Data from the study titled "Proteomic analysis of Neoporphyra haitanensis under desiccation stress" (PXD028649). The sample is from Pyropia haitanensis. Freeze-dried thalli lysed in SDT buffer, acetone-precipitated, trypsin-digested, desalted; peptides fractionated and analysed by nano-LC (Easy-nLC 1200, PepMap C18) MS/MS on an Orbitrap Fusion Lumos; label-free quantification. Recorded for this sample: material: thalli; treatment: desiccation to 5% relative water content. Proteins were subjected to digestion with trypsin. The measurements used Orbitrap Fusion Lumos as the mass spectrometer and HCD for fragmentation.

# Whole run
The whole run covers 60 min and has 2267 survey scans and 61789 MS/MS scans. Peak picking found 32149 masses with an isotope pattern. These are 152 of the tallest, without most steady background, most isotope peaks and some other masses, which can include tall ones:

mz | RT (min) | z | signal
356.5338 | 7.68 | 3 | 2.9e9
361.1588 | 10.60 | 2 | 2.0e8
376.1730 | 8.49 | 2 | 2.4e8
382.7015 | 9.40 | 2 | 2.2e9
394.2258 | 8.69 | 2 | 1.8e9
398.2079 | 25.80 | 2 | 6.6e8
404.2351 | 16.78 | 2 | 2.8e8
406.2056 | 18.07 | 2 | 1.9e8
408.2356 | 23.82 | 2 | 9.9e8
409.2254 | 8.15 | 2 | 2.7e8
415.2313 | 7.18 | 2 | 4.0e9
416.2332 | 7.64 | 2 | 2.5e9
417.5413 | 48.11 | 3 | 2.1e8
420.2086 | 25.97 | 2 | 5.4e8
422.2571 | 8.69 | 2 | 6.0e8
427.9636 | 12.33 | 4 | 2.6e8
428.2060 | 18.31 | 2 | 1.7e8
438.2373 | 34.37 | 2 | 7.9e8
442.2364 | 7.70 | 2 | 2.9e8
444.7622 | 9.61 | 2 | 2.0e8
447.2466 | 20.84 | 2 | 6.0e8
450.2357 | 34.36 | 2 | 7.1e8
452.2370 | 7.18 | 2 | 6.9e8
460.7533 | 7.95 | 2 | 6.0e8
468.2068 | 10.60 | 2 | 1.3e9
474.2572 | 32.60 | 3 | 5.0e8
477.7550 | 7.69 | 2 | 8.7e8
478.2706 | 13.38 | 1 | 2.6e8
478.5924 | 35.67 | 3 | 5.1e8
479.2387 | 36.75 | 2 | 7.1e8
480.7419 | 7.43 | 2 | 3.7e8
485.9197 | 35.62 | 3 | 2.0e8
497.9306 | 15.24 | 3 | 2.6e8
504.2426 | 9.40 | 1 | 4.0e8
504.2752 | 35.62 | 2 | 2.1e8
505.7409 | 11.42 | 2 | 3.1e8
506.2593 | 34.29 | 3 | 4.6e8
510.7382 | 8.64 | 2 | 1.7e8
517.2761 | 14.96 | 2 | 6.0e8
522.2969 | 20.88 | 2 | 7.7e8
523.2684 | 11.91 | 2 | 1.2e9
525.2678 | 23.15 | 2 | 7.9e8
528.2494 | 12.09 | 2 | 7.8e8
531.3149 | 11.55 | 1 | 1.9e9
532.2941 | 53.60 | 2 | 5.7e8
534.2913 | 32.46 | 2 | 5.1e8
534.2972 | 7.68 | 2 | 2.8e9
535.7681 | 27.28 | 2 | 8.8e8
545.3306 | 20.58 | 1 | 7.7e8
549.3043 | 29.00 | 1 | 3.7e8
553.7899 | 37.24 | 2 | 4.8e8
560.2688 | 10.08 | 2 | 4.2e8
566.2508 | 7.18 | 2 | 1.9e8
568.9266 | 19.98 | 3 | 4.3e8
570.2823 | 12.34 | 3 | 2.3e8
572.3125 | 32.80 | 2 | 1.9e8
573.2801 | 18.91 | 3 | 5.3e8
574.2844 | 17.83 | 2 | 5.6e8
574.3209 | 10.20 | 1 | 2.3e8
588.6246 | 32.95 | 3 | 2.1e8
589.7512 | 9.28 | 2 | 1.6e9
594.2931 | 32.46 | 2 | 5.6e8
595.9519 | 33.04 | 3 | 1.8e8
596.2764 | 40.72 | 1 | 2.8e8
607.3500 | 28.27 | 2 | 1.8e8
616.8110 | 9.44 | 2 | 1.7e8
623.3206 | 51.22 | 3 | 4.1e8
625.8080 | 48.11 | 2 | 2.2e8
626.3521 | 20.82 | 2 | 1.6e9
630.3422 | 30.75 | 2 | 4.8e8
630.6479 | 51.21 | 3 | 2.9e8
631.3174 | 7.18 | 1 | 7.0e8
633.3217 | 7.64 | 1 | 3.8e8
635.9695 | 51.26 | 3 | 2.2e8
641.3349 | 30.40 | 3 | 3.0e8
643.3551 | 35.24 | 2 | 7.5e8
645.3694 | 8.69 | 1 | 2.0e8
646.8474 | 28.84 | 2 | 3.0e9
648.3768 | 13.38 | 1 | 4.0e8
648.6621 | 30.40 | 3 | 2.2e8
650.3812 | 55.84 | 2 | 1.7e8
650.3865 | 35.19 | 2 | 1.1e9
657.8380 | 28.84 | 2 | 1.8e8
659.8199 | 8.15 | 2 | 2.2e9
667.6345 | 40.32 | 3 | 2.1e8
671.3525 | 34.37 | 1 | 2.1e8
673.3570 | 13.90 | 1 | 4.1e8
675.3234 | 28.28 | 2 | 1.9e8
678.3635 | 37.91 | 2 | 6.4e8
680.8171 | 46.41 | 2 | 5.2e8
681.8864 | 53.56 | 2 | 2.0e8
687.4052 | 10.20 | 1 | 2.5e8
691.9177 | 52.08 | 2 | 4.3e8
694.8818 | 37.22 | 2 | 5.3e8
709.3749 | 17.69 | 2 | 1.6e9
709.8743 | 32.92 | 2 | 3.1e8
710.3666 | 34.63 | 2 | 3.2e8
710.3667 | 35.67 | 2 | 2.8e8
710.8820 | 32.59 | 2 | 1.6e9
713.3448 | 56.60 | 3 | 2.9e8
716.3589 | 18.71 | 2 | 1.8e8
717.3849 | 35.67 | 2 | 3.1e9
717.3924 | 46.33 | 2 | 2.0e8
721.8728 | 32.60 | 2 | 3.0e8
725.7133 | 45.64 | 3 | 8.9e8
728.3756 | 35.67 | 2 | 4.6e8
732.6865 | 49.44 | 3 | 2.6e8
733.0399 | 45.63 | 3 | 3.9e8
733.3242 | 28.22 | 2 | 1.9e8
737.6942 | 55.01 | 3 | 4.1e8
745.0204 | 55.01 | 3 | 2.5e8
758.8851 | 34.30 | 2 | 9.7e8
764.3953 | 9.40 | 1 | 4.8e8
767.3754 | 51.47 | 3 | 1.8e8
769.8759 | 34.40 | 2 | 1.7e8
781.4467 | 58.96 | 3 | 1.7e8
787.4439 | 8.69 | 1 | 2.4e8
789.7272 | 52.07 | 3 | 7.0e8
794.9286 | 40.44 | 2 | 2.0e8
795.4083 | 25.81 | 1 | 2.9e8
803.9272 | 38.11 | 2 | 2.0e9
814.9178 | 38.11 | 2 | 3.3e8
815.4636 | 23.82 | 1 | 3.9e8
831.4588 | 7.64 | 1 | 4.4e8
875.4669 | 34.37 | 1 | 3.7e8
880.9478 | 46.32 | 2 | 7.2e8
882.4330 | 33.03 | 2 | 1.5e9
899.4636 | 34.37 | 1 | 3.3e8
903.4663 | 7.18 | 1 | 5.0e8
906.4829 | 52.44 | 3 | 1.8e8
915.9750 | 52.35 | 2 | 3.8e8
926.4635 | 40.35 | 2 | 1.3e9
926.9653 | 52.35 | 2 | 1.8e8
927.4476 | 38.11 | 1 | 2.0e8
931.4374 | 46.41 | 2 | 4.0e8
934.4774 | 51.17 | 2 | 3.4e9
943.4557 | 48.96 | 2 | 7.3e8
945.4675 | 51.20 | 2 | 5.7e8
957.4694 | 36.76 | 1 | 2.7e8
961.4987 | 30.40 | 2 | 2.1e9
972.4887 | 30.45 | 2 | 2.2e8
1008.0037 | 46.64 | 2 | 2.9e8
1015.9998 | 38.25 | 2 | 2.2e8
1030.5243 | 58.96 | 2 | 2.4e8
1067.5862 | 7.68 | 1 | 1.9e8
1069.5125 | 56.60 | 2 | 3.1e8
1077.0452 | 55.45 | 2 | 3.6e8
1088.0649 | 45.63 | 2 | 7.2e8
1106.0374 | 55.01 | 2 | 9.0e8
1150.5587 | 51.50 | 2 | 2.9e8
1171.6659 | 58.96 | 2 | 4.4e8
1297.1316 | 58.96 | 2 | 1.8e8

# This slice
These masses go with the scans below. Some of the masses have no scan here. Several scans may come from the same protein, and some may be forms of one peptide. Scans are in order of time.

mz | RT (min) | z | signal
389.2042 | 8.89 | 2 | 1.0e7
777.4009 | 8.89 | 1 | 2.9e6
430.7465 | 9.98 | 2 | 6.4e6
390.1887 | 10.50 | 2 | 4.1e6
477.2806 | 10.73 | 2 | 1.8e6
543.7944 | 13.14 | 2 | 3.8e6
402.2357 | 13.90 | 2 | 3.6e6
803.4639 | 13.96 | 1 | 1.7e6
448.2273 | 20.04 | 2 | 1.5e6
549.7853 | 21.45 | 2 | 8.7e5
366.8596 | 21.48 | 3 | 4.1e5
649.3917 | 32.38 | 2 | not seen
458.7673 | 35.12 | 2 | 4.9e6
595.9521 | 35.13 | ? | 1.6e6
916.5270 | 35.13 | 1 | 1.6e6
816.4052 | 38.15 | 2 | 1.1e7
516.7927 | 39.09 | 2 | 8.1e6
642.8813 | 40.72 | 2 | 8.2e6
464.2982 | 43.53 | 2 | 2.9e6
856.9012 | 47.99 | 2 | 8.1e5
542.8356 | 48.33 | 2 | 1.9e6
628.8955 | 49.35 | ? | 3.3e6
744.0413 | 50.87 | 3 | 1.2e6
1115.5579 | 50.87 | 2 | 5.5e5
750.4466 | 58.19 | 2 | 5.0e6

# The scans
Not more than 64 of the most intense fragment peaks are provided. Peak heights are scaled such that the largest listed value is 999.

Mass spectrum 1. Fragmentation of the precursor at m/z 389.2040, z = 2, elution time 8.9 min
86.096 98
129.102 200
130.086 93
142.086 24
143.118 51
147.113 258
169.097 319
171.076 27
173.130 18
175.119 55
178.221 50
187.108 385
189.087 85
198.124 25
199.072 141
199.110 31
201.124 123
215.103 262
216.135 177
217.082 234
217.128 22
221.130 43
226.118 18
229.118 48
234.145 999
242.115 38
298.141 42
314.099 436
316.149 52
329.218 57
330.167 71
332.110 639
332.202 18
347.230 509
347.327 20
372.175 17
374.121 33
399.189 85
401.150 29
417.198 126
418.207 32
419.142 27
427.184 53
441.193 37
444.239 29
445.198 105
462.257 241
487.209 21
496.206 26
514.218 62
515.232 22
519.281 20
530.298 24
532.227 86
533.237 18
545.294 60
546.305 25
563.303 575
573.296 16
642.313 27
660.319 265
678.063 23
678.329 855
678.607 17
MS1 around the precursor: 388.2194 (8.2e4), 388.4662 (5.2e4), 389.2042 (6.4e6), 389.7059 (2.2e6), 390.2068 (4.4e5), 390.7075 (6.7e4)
Ion assignments: y_1 +K (147.11), y_2 +S (234.15), y_3 +L (347.23), y_4 +D (462.26), y_5 +T (563.30), y_6 +D (678.33), b_2 +VD (215.10), b_3 +T (316.15), y_1-H2O (129.10), y_1-NH3 (130.09), y_2-H2O (216.14), y_3-H2O (329.22), y_5-H2O (545.29), y_6-H2O (660.32), b_3-H2O (298.14), a_2 (187.11), LS-CO internal (173.13), DT-CO internal (189.09), DT-H2O internal (199.07), LS internal (201.12), DT internal (217.08), DL internal (229.12), DTD-H2O internal (314.10), TDL internal (330.17), DTD internal (332.11), TDLS internal (417.20), immonium L/I (86.10)
Peptide call: VDTDLSK (prob. 0.99)

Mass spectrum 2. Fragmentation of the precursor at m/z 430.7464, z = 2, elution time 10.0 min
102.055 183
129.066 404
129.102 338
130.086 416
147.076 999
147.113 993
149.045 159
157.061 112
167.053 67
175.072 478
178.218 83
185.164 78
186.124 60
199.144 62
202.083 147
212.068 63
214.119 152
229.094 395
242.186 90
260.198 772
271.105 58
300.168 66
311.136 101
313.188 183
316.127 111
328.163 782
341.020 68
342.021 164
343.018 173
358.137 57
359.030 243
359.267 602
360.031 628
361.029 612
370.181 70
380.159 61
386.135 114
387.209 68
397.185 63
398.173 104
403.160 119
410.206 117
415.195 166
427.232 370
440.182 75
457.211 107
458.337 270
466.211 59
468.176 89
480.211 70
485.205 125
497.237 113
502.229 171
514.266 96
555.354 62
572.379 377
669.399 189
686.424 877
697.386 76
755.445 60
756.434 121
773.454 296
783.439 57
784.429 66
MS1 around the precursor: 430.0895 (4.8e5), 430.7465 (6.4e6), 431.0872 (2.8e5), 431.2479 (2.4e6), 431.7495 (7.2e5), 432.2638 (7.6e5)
Ion assignments: y_1 +K (147.11), y_2 +I (260.20), y_3 +V (359.27), y_4 +V (458.34), y_5 +N (572.38), y_6 +N (686.42), y_7 +S (773.45), b_2 +SS (175.07), b_4 +NN (403.16), b_5 +V (502.23), y_1-H2O (129.10), y_1-NH3 (130.09), y_2-H2O (242.19), y_5-NH3 (555.35), y_6-NH3 (669.40), y_7-H2O (755.45), y_7-NH3 (756.43), b_2-H2O (157.06), b_3-H2O (271.11), b_4-NH3 (386.14), b_5-NH3 (485.21), a_2 (147.08), NV-CO internal (186.12), VV internal (199.14), SN internal (202.08), NV internal (214.12), NN internal (229.09), NVV internal (313.19), SNN internal (316.13), NNV internal (328.16), SNNV internal (415.20), NNVV internal (427.23)
Peptide call: SSNNVVIK (prob. 0.99)

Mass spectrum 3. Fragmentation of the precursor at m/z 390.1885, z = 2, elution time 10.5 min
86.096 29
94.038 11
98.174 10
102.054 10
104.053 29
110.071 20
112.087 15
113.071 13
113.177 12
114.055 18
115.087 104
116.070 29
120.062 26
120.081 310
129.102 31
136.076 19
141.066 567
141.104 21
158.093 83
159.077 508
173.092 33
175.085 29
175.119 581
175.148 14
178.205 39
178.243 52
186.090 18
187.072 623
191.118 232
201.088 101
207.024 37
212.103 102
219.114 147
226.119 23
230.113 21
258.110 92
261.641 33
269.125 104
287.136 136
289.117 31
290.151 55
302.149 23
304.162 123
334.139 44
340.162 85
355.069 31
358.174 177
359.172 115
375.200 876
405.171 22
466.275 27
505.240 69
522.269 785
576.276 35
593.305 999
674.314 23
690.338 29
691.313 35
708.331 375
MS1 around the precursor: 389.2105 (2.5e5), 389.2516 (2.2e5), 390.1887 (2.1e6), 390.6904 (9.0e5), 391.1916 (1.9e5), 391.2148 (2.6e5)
Ion assignments: y_1 +R (175.12), y_2 +E (304.16), y_3 +A (375.20), y_4 +F (522.27), y_4++ (261.64), y_5 +A (593.31), y_6 +D (708.33), b_2 +AD (187.07), b_3 +A (258.11), y_1-NH3 (158.09), y_2-NH3 (287.14), y_3-NH3 (358.17), y_4-NH3 (505.24), y_5-NH3 (576.28), y_6-NH3 (691.31), a_2 (159.08), a_3 (230.11), AE-CO internal (173.09), AF-CO internal (191.12), AE internal (201.09), AF internal (219.11), AFA internal (290.15), DAF internal (334.14), immonium E (102.05), immonium R-NH3 (112.09), immonium F (120.08)
Peptide call: ADAFAER (prob. 0.99)

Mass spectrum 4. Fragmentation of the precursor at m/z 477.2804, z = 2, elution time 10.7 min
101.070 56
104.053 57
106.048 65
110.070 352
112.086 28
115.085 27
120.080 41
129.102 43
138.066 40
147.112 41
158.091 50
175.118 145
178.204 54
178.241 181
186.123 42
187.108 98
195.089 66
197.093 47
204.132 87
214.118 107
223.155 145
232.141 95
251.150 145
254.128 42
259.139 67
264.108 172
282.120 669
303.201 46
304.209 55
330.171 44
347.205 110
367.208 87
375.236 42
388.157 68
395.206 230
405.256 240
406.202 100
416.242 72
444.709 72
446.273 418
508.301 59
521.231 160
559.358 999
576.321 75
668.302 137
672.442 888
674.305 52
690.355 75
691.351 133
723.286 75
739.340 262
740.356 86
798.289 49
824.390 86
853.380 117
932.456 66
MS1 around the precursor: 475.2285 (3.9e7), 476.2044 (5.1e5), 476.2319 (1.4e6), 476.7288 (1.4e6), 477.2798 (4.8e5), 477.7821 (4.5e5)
Ion assignments: y_1 +R (175.12), y_3 +AT (347.21), y_4 +V (446.27), y_5 +I (559.36), y_6 +L (672.44), y_7++ +H (405.26), b_3 +SGH (282.12), b_4 +L (395.21), y_1-NH3 (158.09), y_2-NH3 (259.14), b_3-H2O (264.11), a_3 (254.13), a_4 (367.21), GH internal (195.09), HL-CO internal (223.16), HL internal (251.15), immonium H (110.07), immonium R-NH3 (112.09)
Peptide call: SGHLIVATR (prob. 0.99)

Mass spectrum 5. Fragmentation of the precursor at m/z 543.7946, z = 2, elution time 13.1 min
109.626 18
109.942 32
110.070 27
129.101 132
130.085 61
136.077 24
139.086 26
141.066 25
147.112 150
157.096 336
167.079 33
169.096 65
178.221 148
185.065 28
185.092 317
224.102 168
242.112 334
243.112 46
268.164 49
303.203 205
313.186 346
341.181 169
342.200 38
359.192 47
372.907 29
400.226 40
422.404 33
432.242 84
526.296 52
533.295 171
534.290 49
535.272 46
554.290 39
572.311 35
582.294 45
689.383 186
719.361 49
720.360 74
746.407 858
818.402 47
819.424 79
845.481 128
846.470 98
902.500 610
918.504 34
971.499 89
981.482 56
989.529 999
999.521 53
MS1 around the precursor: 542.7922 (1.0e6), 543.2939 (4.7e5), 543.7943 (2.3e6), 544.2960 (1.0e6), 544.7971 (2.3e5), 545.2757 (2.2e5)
Ion assignments: y_1 +K (147.11), y_3 +GV (303.20), y_4 +E (432.24), y_5 +T (533.30), y_7 +GV (689.38), y_8 +G (746.41), y_9 +V (845.48), y_10 +G (902.50), y_11 +S (989.53), b_2 +PS (185.09), b_3 +G (242.11), b_4 +V (341.18), b_7 +GGV (554.29), y_1-H2O (129.10), y_1-NH3 (130.09), y_11-H2O (971.50), b_2-H2O (167.08), b_3-H2O (224.10), a_2 (157.10), a_4 (313.19), a_7 (526.30), prec-NH3++ (535.27)
Peptide call: PSGVGGVTEGVK (prob. 0.99)

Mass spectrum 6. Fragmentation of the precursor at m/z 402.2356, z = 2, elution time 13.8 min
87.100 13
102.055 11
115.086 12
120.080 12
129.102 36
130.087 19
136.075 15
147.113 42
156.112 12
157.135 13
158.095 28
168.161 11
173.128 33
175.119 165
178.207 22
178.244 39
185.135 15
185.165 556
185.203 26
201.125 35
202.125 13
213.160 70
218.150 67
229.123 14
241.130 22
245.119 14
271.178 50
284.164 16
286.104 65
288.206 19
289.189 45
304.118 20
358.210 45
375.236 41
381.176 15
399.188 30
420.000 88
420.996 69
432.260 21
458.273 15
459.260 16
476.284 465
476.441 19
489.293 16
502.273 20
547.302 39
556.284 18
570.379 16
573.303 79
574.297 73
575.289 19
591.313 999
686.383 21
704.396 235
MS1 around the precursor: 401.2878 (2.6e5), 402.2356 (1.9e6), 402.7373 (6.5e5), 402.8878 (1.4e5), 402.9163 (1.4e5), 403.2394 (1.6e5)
Ion assignments: y_1 +R (175.12), y_2 +I (288.21), y_3 +S (375.24), y_4 +T (476.28), y_5 +D (591.31), y_6 +I (704.40), b_2 +VI (213.16), y_1-NH3 (158.10), y_2-NH3 (271.18), y_3-NH3 (358.21), y_4-H2O (458.27), y_4-NH3 (459.26), y_5-H2O (573.30), y_6-H2O (686.38), a_2 (185.17), SI-CO internal (173.13), SI internal (201.13)
Peptide call: VIDTSIR (prob. 0.99)

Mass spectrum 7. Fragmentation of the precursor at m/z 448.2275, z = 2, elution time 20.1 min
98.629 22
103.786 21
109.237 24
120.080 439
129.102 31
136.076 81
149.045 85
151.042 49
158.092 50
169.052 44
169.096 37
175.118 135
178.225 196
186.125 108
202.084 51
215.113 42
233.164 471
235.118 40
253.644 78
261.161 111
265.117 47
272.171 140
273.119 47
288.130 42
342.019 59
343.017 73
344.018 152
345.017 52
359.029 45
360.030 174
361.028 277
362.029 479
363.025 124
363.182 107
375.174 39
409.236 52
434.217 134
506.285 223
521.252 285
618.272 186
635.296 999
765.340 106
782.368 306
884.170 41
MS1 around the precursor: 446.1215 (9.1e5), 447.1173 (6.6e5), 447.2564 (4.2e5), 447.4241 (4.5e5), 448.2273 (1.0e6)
Ion assignments: y_1 +R (175.12), y_3 +MG (363.18), y_4 +A (434.22), y_5 +S (521.25), y_6 +N (635.30), y_7 +F (782.37), b_2 +LF (261.16), y_1-NH3 (158.09), y_2-NH3 (215.11), y_6-NH3 (618.27), y_7-NH3 (765.34), a_2 (233.16), NS internal (202.08), NSA internal (273.12), immonium F (120.08)
Peptide call: LFNSAMGR (prob. 0.99)

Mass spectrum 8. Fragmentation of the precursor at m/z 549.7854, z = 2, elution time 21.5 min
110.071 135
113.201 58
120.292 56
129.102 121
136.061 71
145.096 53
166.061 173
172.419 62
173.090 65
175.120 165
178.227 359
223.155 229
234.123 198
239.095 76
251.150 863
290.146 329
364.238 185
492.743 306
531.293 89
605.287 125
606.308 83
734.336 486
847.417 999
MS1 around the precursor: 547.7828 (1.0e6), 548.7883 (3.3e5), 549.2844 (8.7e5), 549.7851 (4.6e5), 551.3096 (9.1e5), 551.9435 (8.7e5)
Ion assignments: y_1 +R (175.12), y_2 +D (290.15), y_5 +LSD (605.29), y_6 +E (734.34), y_7 +I (847.42), y_8++ +H (492.74), b_2 +LH (251.15), b_3 +I (364.24), a_2 (223.16), immonium H (110.07)
Peptide call: LHIELSDDR via the M+1 peak (prob. 0.99)

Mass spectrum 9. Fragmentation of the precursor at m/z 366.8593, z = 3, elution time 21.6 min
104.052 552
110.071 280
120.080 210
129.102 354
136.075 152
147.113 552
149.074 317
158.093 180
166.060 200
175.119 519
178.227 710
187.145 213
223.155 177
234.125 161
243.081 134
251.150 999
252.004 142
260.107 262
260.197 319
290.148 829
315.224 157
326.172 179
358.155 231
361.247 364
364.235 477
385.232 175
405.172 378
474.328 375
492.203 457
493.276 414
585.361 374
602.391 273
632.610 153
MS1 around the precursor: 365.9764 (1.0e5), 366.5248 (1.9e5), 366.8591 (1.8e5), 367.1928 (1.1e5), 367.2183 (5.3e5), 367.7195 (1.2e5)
Ion assignments: y_1 +R (175.12), y_2 +D (290.15), y_3 +D (405.17), y_4 +S (492.20), b_2 +LH (251.15), b_3 +I (364.24), b_4 +E (493.28), y_1-NH3 (158.09), a_2 (223.16), immonium H (110.07)
Peptide call: LHIELSDDR via the M+1 peak (prob. 0.99)

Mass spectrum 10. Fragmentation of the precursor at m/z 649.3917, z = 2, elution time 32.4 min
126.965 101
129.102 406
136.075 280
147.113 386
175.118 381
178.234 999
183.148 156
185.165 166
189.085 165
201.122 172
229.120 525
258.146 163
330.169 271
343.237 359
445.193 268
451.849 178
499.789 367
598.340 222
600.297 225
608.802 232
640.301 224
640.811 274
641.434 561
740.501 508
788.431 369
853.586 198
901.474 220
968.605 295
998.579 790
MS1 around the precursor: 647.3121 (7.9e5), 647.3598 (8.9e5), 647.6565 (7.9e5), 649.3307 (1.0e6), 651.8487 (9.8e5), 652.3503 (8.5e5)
Ion assignments: y_1 +K (147.11), y_3 +PV (343.24), y_6 +GLK (641.43), y_7 +V (740.50), y_8 +L (853.59), y_9 +D (968.61), b_2 +LD (229.12), b_3 +T (330.17), b_4 +D (445.19), y_1-H2O (129.10), a_2 (201.12)
Peptide call: LDTDLVGLKPVK (prob. 0.99)

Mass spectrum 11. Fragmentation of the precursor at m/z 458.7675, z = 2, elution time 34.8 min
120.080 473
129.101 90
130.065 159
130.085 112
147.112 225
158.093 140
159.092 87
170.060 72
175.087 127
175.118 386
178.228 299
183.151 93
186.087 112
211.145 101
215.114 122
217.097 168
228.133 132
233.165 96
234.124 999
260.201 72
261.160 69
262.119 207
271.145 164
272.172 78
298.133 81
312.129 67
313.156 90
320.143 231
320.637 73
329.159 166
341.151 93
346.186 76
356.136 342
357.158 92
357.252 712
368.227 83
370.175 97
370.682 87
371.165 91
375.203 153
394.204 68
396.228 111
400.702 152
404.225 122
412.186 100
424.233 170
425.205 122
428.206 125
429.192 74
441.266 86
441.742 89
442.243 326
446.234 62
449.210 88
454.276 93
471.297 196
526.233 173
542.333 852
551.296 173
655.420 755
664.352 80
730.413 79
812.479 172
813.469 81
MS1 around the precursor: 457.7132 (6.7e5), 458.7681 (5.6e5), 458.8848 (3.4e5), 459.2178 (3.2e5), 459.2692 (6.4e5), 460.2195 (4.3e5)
Ion assignments: y_1 +K (147.11), y_2 +L (260.20), y_3 +P (357.25), y_4 +N (471.30), y_5 +A (542.33), y_6 +L (655.42), b_2 +NF (262.12), b_3 +L (375.20), b_4 +A (446.23), y_1-H2O (129.10), y_1-NH3 (130.09), y_4-NH3 (454.28), a_2 (234.12), AN-CO internal (158.09), PL-CO internal (183.15), AN internal (186.09), PL internal (211.15), FL-CO internal (233.17), FL internal (261.16), LANP internal (396.23), immonium F (120.08)
Peptide call: NFLANPLK (prob. 0.99)

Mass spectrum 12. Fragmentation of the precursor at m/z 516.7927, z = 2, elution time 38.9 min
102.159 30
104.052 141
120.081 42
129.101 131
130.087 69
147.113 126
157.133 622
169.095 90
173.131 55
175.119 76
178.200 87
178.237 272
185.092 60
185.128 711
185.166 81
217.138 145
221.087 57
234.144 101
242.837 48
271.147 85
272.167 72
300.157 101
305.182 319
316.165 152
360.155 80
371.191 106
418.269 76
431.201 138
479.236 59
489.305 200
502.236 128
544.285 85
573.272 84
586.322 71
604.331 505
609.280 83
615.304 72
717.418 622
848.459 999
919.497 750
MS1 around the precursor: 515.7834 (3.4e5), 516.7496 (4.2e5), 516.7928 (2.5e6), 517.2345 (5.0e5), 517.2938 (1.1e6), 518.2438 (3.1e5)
Ion assignments: y_1 +K (147.11), y_2 +S (234.14), y_3 +A (305.18), y_4 +I (418.27), y_5 +A (489.31), y_6 +D (604.33), y_7 +L (717.42), y_8 +M (848.46), y_9 +A (919.50), b_2 +IA (185.13), b_3 +M (316.17), b_5 +LD (544.29), y_1-H2O (129.10), y_1-NH3 (130.09), y_6-H2O (586.32), a_2 (157.13), LDA internal (300.16), DAIA internal (371.19), immonium M (104.05)
Peptide call: IAMLDAIASK (prob. 0.99)

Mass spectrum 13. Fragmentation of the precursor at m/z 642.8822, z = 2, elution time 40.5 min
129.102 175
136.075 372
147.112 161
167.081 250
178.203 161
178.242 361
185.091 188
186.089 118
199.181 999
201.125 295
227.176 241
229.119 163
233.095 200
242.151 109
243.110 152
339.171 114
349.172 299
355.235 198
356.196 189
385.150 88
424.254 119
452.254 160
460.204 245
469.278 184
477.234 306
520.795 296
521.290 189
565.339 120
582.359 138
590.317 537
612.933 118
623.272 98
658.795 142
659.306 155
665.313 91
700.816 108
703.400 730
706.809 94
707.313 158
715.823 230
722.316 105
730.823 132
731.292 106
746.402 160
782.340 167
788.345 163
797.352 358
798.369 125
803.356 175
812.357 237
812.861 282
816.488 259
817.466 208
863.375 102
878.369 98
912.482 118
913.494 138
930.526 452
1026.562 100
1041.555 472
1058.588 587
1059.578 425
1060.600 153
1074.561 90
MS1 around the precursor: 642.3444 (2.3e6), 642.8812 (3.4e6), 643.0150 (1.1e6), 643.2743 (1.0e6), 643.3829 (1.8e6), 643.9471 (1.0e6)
Ion assignments: y_1 +K (147.11), y_3 +SD (349.17), y_4 +Q (477.23), y_5 +L (590.32), y_6 +L (703.40), y_7 +I (816.49), y_8 +N (930.53), y_9 +Q (1058.59), b_2 +LI (227.18), b_3 +Q (355.24), b_4 +N (469.28), b_5 +I (582.36), y_1-H2O (129.10), y_4-NH3 (460.20), y_8-NH3 (913.49), y_9-NH3 (1041.56), y_9-H2O++ (520.80), y_9-NH3++ (521.29), b_4-NH3 (452.25), b_5-NH3 (565.34), a_2 (199.18), IQ internal (242.15), QN internal (243.11), IQN internal (356.20)
Peptide call: LIQNILLQSDK (prob. 0.99)

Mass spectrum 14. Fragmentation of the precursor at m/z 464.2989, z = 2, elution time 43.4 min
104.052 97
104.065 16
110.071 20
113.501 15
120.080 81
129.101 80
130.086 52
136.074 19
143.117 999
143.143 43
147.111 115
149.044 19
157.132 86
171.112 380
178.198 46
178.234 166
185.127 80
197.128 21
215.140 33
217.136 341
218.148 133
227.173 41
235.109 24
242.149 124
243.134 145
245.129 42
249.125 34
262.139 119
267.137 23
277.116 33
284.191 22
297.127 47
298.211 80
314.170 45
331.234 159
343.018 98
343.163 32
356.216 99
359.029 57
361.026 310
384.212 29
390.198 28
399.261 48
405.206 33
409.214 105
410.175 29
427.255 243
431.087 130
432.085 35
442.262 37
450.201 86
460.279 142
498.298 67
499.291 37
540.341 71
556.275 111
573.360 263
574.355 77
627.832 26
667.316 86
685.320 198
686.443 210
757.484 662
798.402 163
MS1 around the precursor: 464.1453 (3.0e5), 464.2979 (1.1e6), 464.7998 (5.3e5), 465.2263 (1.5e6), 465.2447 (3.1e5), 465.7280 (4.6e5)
Ion assignments: y_1 +K (147.11), y_2 +A (218.15), y_3 +L (331.23), y_4 +E (460.28), y_5 +L (573.36), y_6 +L (686.44), y_7 +A (757.48), b_2 +AV (171.11), b_3 +A (242.15), y_1-H2O (129.10), y_1-NH3 (130.09), y_4-H2O (442.26), a_2 (143.12), AL-CO internal (157.13), AL internal (185.13), LE-CO internal (215.14), LL internal (227.17), LE internal (243.13), ALL internal (298.21), ELA internal (314.17), LLE internal (356.22), ALLE internal (427.26)
Peptide call: AVALLELAK (prob. 0.99)

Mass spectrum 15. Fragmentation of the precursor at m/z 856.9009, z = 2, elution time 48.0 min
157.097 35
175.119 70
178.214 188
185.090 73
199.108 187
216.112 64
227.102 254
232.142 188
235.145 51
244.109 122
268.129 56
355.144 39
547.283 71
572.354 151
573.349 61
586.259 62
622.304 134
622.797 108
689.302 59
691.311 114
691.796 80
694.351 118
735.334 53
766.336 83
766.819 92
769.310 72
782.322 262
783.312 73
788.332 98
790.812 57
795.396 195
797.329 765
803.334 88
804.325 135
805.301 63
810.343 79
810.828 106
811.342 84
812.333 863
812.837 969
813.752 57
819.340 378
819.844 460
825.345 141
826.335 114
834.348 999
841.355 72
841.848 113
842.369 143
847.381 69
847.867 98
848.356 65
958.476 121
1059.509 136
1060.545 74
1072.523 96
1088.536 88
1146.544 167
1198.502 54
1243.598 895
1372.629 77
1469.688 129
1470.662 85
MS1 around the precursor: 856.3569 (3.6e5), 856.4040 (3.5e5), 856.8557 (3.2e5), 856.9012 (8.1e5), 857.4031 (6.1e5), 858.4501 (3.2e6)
Ion assignments: y_1 +R (175.12), y_2 +G (232.14), y_5 +ISD (547.28), y_6 +F (694.35), y_7 +T (795.40), y_8 +Y (958.48), y_9 +T (1059.51), y_10 +S (1146.54), y_11 +P (1243.60), y_11++ (622.30), y_12 +E (1372.63), y_13 +P (1469.69), b_2 +GW (244.11), a_2 (216.11)
Peptide call: GWPEPSTYTFISDGR (prob. 0.99)

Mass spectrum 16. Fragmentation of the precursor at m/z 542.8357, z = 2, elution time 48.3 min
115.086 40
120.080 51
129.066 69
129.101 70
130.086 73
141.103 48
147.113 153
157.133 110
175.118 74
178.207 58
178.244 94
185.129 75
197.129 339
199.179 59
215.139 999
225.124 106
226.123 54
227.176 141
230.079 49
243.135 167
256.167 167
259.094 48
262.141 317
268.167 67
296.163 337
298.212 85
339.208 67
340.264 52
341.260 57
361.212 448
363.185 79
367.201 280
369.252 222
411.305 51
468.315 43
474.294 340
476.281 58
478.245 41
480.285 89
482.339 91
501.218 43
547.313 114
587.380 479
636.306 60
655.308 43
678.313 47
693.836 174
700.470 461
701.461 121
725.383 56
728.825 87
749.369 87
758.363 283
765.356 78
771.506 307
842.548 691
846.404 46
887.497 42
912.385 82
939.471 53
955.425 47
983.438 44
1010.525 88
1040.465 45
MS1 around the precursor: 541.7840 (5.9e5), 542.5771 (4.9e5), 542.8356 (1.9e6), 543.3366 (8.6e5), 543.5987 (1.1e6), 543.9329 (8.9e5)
Ion assignments: y_1 +K (147.11), y_2 +D (262.14), y_3 +V (361.21), y_4 +I (474.29), y_5 +L (587.38), y_6 +L (700.47), y_7 +A (771.51), y_8 +A (842.55), b_2 +EI (243.14), y_1-H2O (129.10), y_1-NH3 (130.09), b_2-H2O (225.12), b_3-H2O (296.16), b_4-H2O (367.20), b_5-H2O (480.29), a_2 (215.14), IA-CO internal (157.13), IA internal (185.13), LL internal (227.18), IAA internal (256.17), ALL internal (298.21), LLI internal (340.26), IAAL internal (369.25)
Peptide call: EIAALLIVDK (prob. 0.99)

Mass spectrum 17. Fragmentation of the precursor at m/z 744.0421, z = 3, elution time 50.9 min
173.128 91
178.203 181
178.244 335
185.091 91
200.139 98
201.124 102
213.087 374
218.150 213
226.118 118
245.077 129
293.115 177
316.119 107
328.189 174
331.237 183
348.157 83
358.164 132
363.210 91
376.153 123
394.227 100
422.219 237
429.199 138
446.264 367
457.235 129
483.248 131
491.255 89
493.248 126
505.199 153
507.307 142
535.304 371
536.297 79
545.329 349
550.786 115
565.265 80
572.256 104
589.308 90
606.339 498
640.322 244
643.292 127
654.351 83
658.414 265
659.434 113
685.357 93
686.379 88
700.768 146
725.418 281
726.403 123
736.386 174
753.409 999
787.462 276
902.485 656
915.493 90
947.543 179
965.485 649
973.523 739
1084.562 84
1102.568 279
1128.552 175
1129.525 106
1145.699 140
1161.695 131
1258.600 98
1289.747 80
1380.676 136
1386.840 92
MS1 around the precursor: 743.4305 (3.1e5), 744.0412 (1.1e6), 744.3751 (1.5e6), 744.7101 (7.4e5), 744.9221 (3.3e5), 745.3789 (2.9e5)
Ion assignments: y_2 +AK (218.15), y_3 +I (331.24), y_4 +D (446.26), y_5 +V (545.33), y_6 +L (658.41), y_7 +E (787.46), y_7++ (394.23), y_8 +D (902.49), y_9 +A (973.52), y_10 +E (1102.57), y_12 +DY (1380.68), b_4 (422.22), b_5 +I (535.30), b_6 +A (606.34), b_7 +F (753.41), b_9 +PD (965.49), b_9++ (483.25), b_10 +Y (1128.55), y_2-H2O (200.14), y_2-NH3 (201.12), y_10-H2O (1084.56), b_6-NH3 (589.31), b_7-NH3 (736.39), a_5 (507.31), a_7 (725.42), PD-CO internal (185.09), PD internal (213.09), DE internal (245.08), YE internal (293.12), LVD internal (328.19), DEL internal (358.16), PDY internal (376.15), ADEL internal (429.20), DELV internal (457.24), PDYE internal (505.20)
Peptide call: IGNHIAFPDYEADELVDIAK (prob. 0.99)

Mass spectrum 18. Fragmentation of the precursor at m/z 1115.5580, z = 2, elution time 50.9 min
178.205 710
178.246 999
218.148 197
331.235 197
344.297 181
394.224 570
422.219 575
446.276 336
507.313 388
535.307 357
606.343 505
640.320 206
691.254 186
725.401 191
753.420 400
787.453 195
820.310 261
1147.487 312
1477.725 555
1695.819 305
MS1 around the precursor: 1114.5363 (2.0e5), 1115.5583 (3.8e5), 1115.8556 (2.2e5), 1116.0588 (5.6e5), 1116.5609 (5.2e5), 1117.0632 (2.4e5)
The same neutral mass as scan 17, in a different charge state and at about the same time. Shared peaks include that scan's b_4, b_5, b_6, b_7, y_2, y_3 and y_7.
Ion assignments: y_2 +AK (218.15), y_3 +I (331.24), y_7 (787.45), y_13 (1477.73), y_15 +AF (1695.82), b_4 (422.22), b_5 +I (535.31), b_6 +A (606.34), b_7 +F (753.42), a_4 (394.22)
Peptide call: IGNHIAFPDYEADELVDIAK (prob. 0.90)

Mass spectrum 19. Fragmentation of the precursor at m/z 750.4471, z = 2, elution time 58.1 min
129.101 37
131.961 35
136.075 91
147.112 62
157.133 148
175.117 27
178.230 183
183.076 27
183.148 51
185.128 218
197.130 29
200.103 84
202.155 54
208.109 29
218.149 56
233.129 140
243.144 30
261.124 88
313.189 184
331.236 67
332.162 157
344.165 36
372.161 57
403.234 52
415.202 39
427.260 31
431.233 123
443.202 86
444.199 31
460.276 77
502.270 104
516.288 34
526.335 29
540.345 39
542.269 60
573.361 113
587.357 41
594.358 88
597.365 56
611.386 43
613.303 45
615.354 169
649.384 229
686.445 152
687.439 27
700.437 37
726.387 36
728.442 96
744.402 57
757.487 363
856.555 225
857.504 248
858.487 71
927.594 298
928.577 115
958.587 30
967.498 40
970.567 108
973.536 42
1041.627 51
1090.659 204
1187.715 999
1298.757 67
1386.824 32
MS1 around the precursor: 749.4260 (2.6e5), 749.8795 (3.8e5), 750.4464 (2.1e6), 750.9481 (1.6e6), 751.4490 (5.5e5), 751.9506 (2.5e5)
Compared with scan 14, the neutral mass is about 572.30 Da heavier. Shared peaks include that scan's y_1, y_2, y_3, y_4, y_5, y_6 and y_7.
Ion assignments: y_1 +K (147.11), y_2 +A (218.15), y_3 +L (331.24), y_4 +E (460.28), y_5 +L (573.36), y_6 +L (686.45), y_7 +A (757.49), y_8 +V (856.56), y_9 +A (927.59), y_10 +Y (1090.66), y_11 +P (1187.72), y_11++ (594.36), y_13 +AQ (1386.82), b_2 +IA (185.13), b_3 +Q (313.19), y_1-H2O (129.10), y_12-NH3 (1298.76), y_12-H2O++ (649.38), b_7-NH3 (726.39), a_2 (157.13), AQ internal (200.10), PY-CO internal (233.13), PY internal (261.12), PYA internal (332.16), ALLE internal (427.26), PYAV internal (431.23), PYAVA internal (502.27), PYAVAL internal (615.35), immonium Y (136.08)
Peptide call: IAQPYAVALLELAK (prob. 0.99)

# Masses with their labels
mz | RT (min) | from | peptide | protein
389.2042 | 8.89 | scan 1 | VDTDLSK | Uncharacterized protein (A0ACC3BN72)
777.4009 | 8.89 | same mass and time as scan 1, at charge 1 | VDTDLSK | Uncharacterized protein (A0ACC3BN72)
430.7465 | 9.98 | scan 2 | SSNNVVIK | atpD
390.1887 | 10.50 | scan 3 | ADAFAER | Uncharacterized protein (A0ACC3BN72)
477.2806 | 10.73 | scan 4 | SGHLIVATR | Uncharacterized protein (A0ACC3BT72)
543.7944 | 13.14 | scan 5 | PSGVGGVTEGVK | Uncharacterized protein (A0ACC3BN72)
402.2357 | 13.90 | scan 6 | VIDTSIR | atpD
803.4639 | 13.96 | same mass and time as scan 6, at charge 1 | VIDTSIR | atpD
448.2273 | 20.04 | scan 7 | LFNSAMGR | Uncharacterized protein (A0ACC3BT72)
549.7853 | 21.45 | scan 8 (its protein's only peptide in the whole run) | LHIELSDDR via the M+1 peak | a variant or close relative of Uncharacterized protein (A0ACC3BZY3) (rests on one peptide)
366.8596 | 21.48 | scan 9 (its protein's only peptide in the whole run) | LHIELSDDR via the M+1 peak | a variant or close relative of Uncharacterized protein (A0ACC3BZY3) (rests on one peptide)
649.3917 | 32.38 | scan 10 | LDTDLVGLKPVK | Uncharacterized protein (A0ACC3BT72)
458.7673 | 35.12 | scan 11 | NFLANPLK | atpD
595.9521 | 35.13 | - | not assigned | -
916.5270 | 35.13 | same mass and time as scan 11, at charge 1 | NFLANPLK | atpD
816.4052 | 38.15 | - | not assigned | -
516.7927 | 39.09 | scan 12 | IAMLDAIASK | atpD
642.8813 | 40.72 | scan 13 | LIQNILLQSDK | atpD
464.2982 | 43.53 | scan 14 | AVALLELAK | atpD
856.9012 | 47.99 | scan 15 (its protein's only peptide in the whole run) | GWPEPSTYTFISDGR | Uncharacterized protein (A0ACC3BMD3) (rests on one peptide)
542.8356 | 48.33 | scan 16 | EIAALLIVDK | Uncharacterized protein (A0ACC3BT72)
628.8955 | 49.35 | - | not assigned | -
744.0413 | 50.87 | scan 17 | IGNHIAFPDYEADELVDIAK | Uncharacterized protein (A0ACC3BT72)
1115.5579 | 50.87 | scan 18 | IGNHIAFPDYEADELVDIAK | Uncharacterized protein (A0ACC3BT72)
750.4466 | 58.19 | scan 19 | IAQPYAVALLELAK | atpD

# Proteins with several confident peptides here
- Scans 1, 3 and 5: 3 peptides of Uncharacterized protein (I4F81_001636, A0ACC3BN72, Pyropia yezoensis). These scans cover residues 47-53, 206-212 and 238-249 of its 288 residues.
- Scans 2, 6, 11, 12, 13, 14 and 19: 7 peptides of ATP synthase subunit delta, chloroplastic (atpD, M9PRZ7, Pyropia haitanensis). These scans cover residues 2-23, 37-47, 50-57, 91-100 and 165-171 of its 186 residues.
- Scans 4, 7, 10, 16, 17 and 18: 5 peptides of Uncharacterized protein (I4F81_003490, A0ACC3BT72, Pyropia yezoensis). These scans cover residues 117-128, 133-142, 187-195, 283-302 and 354-361 of its 396 residues.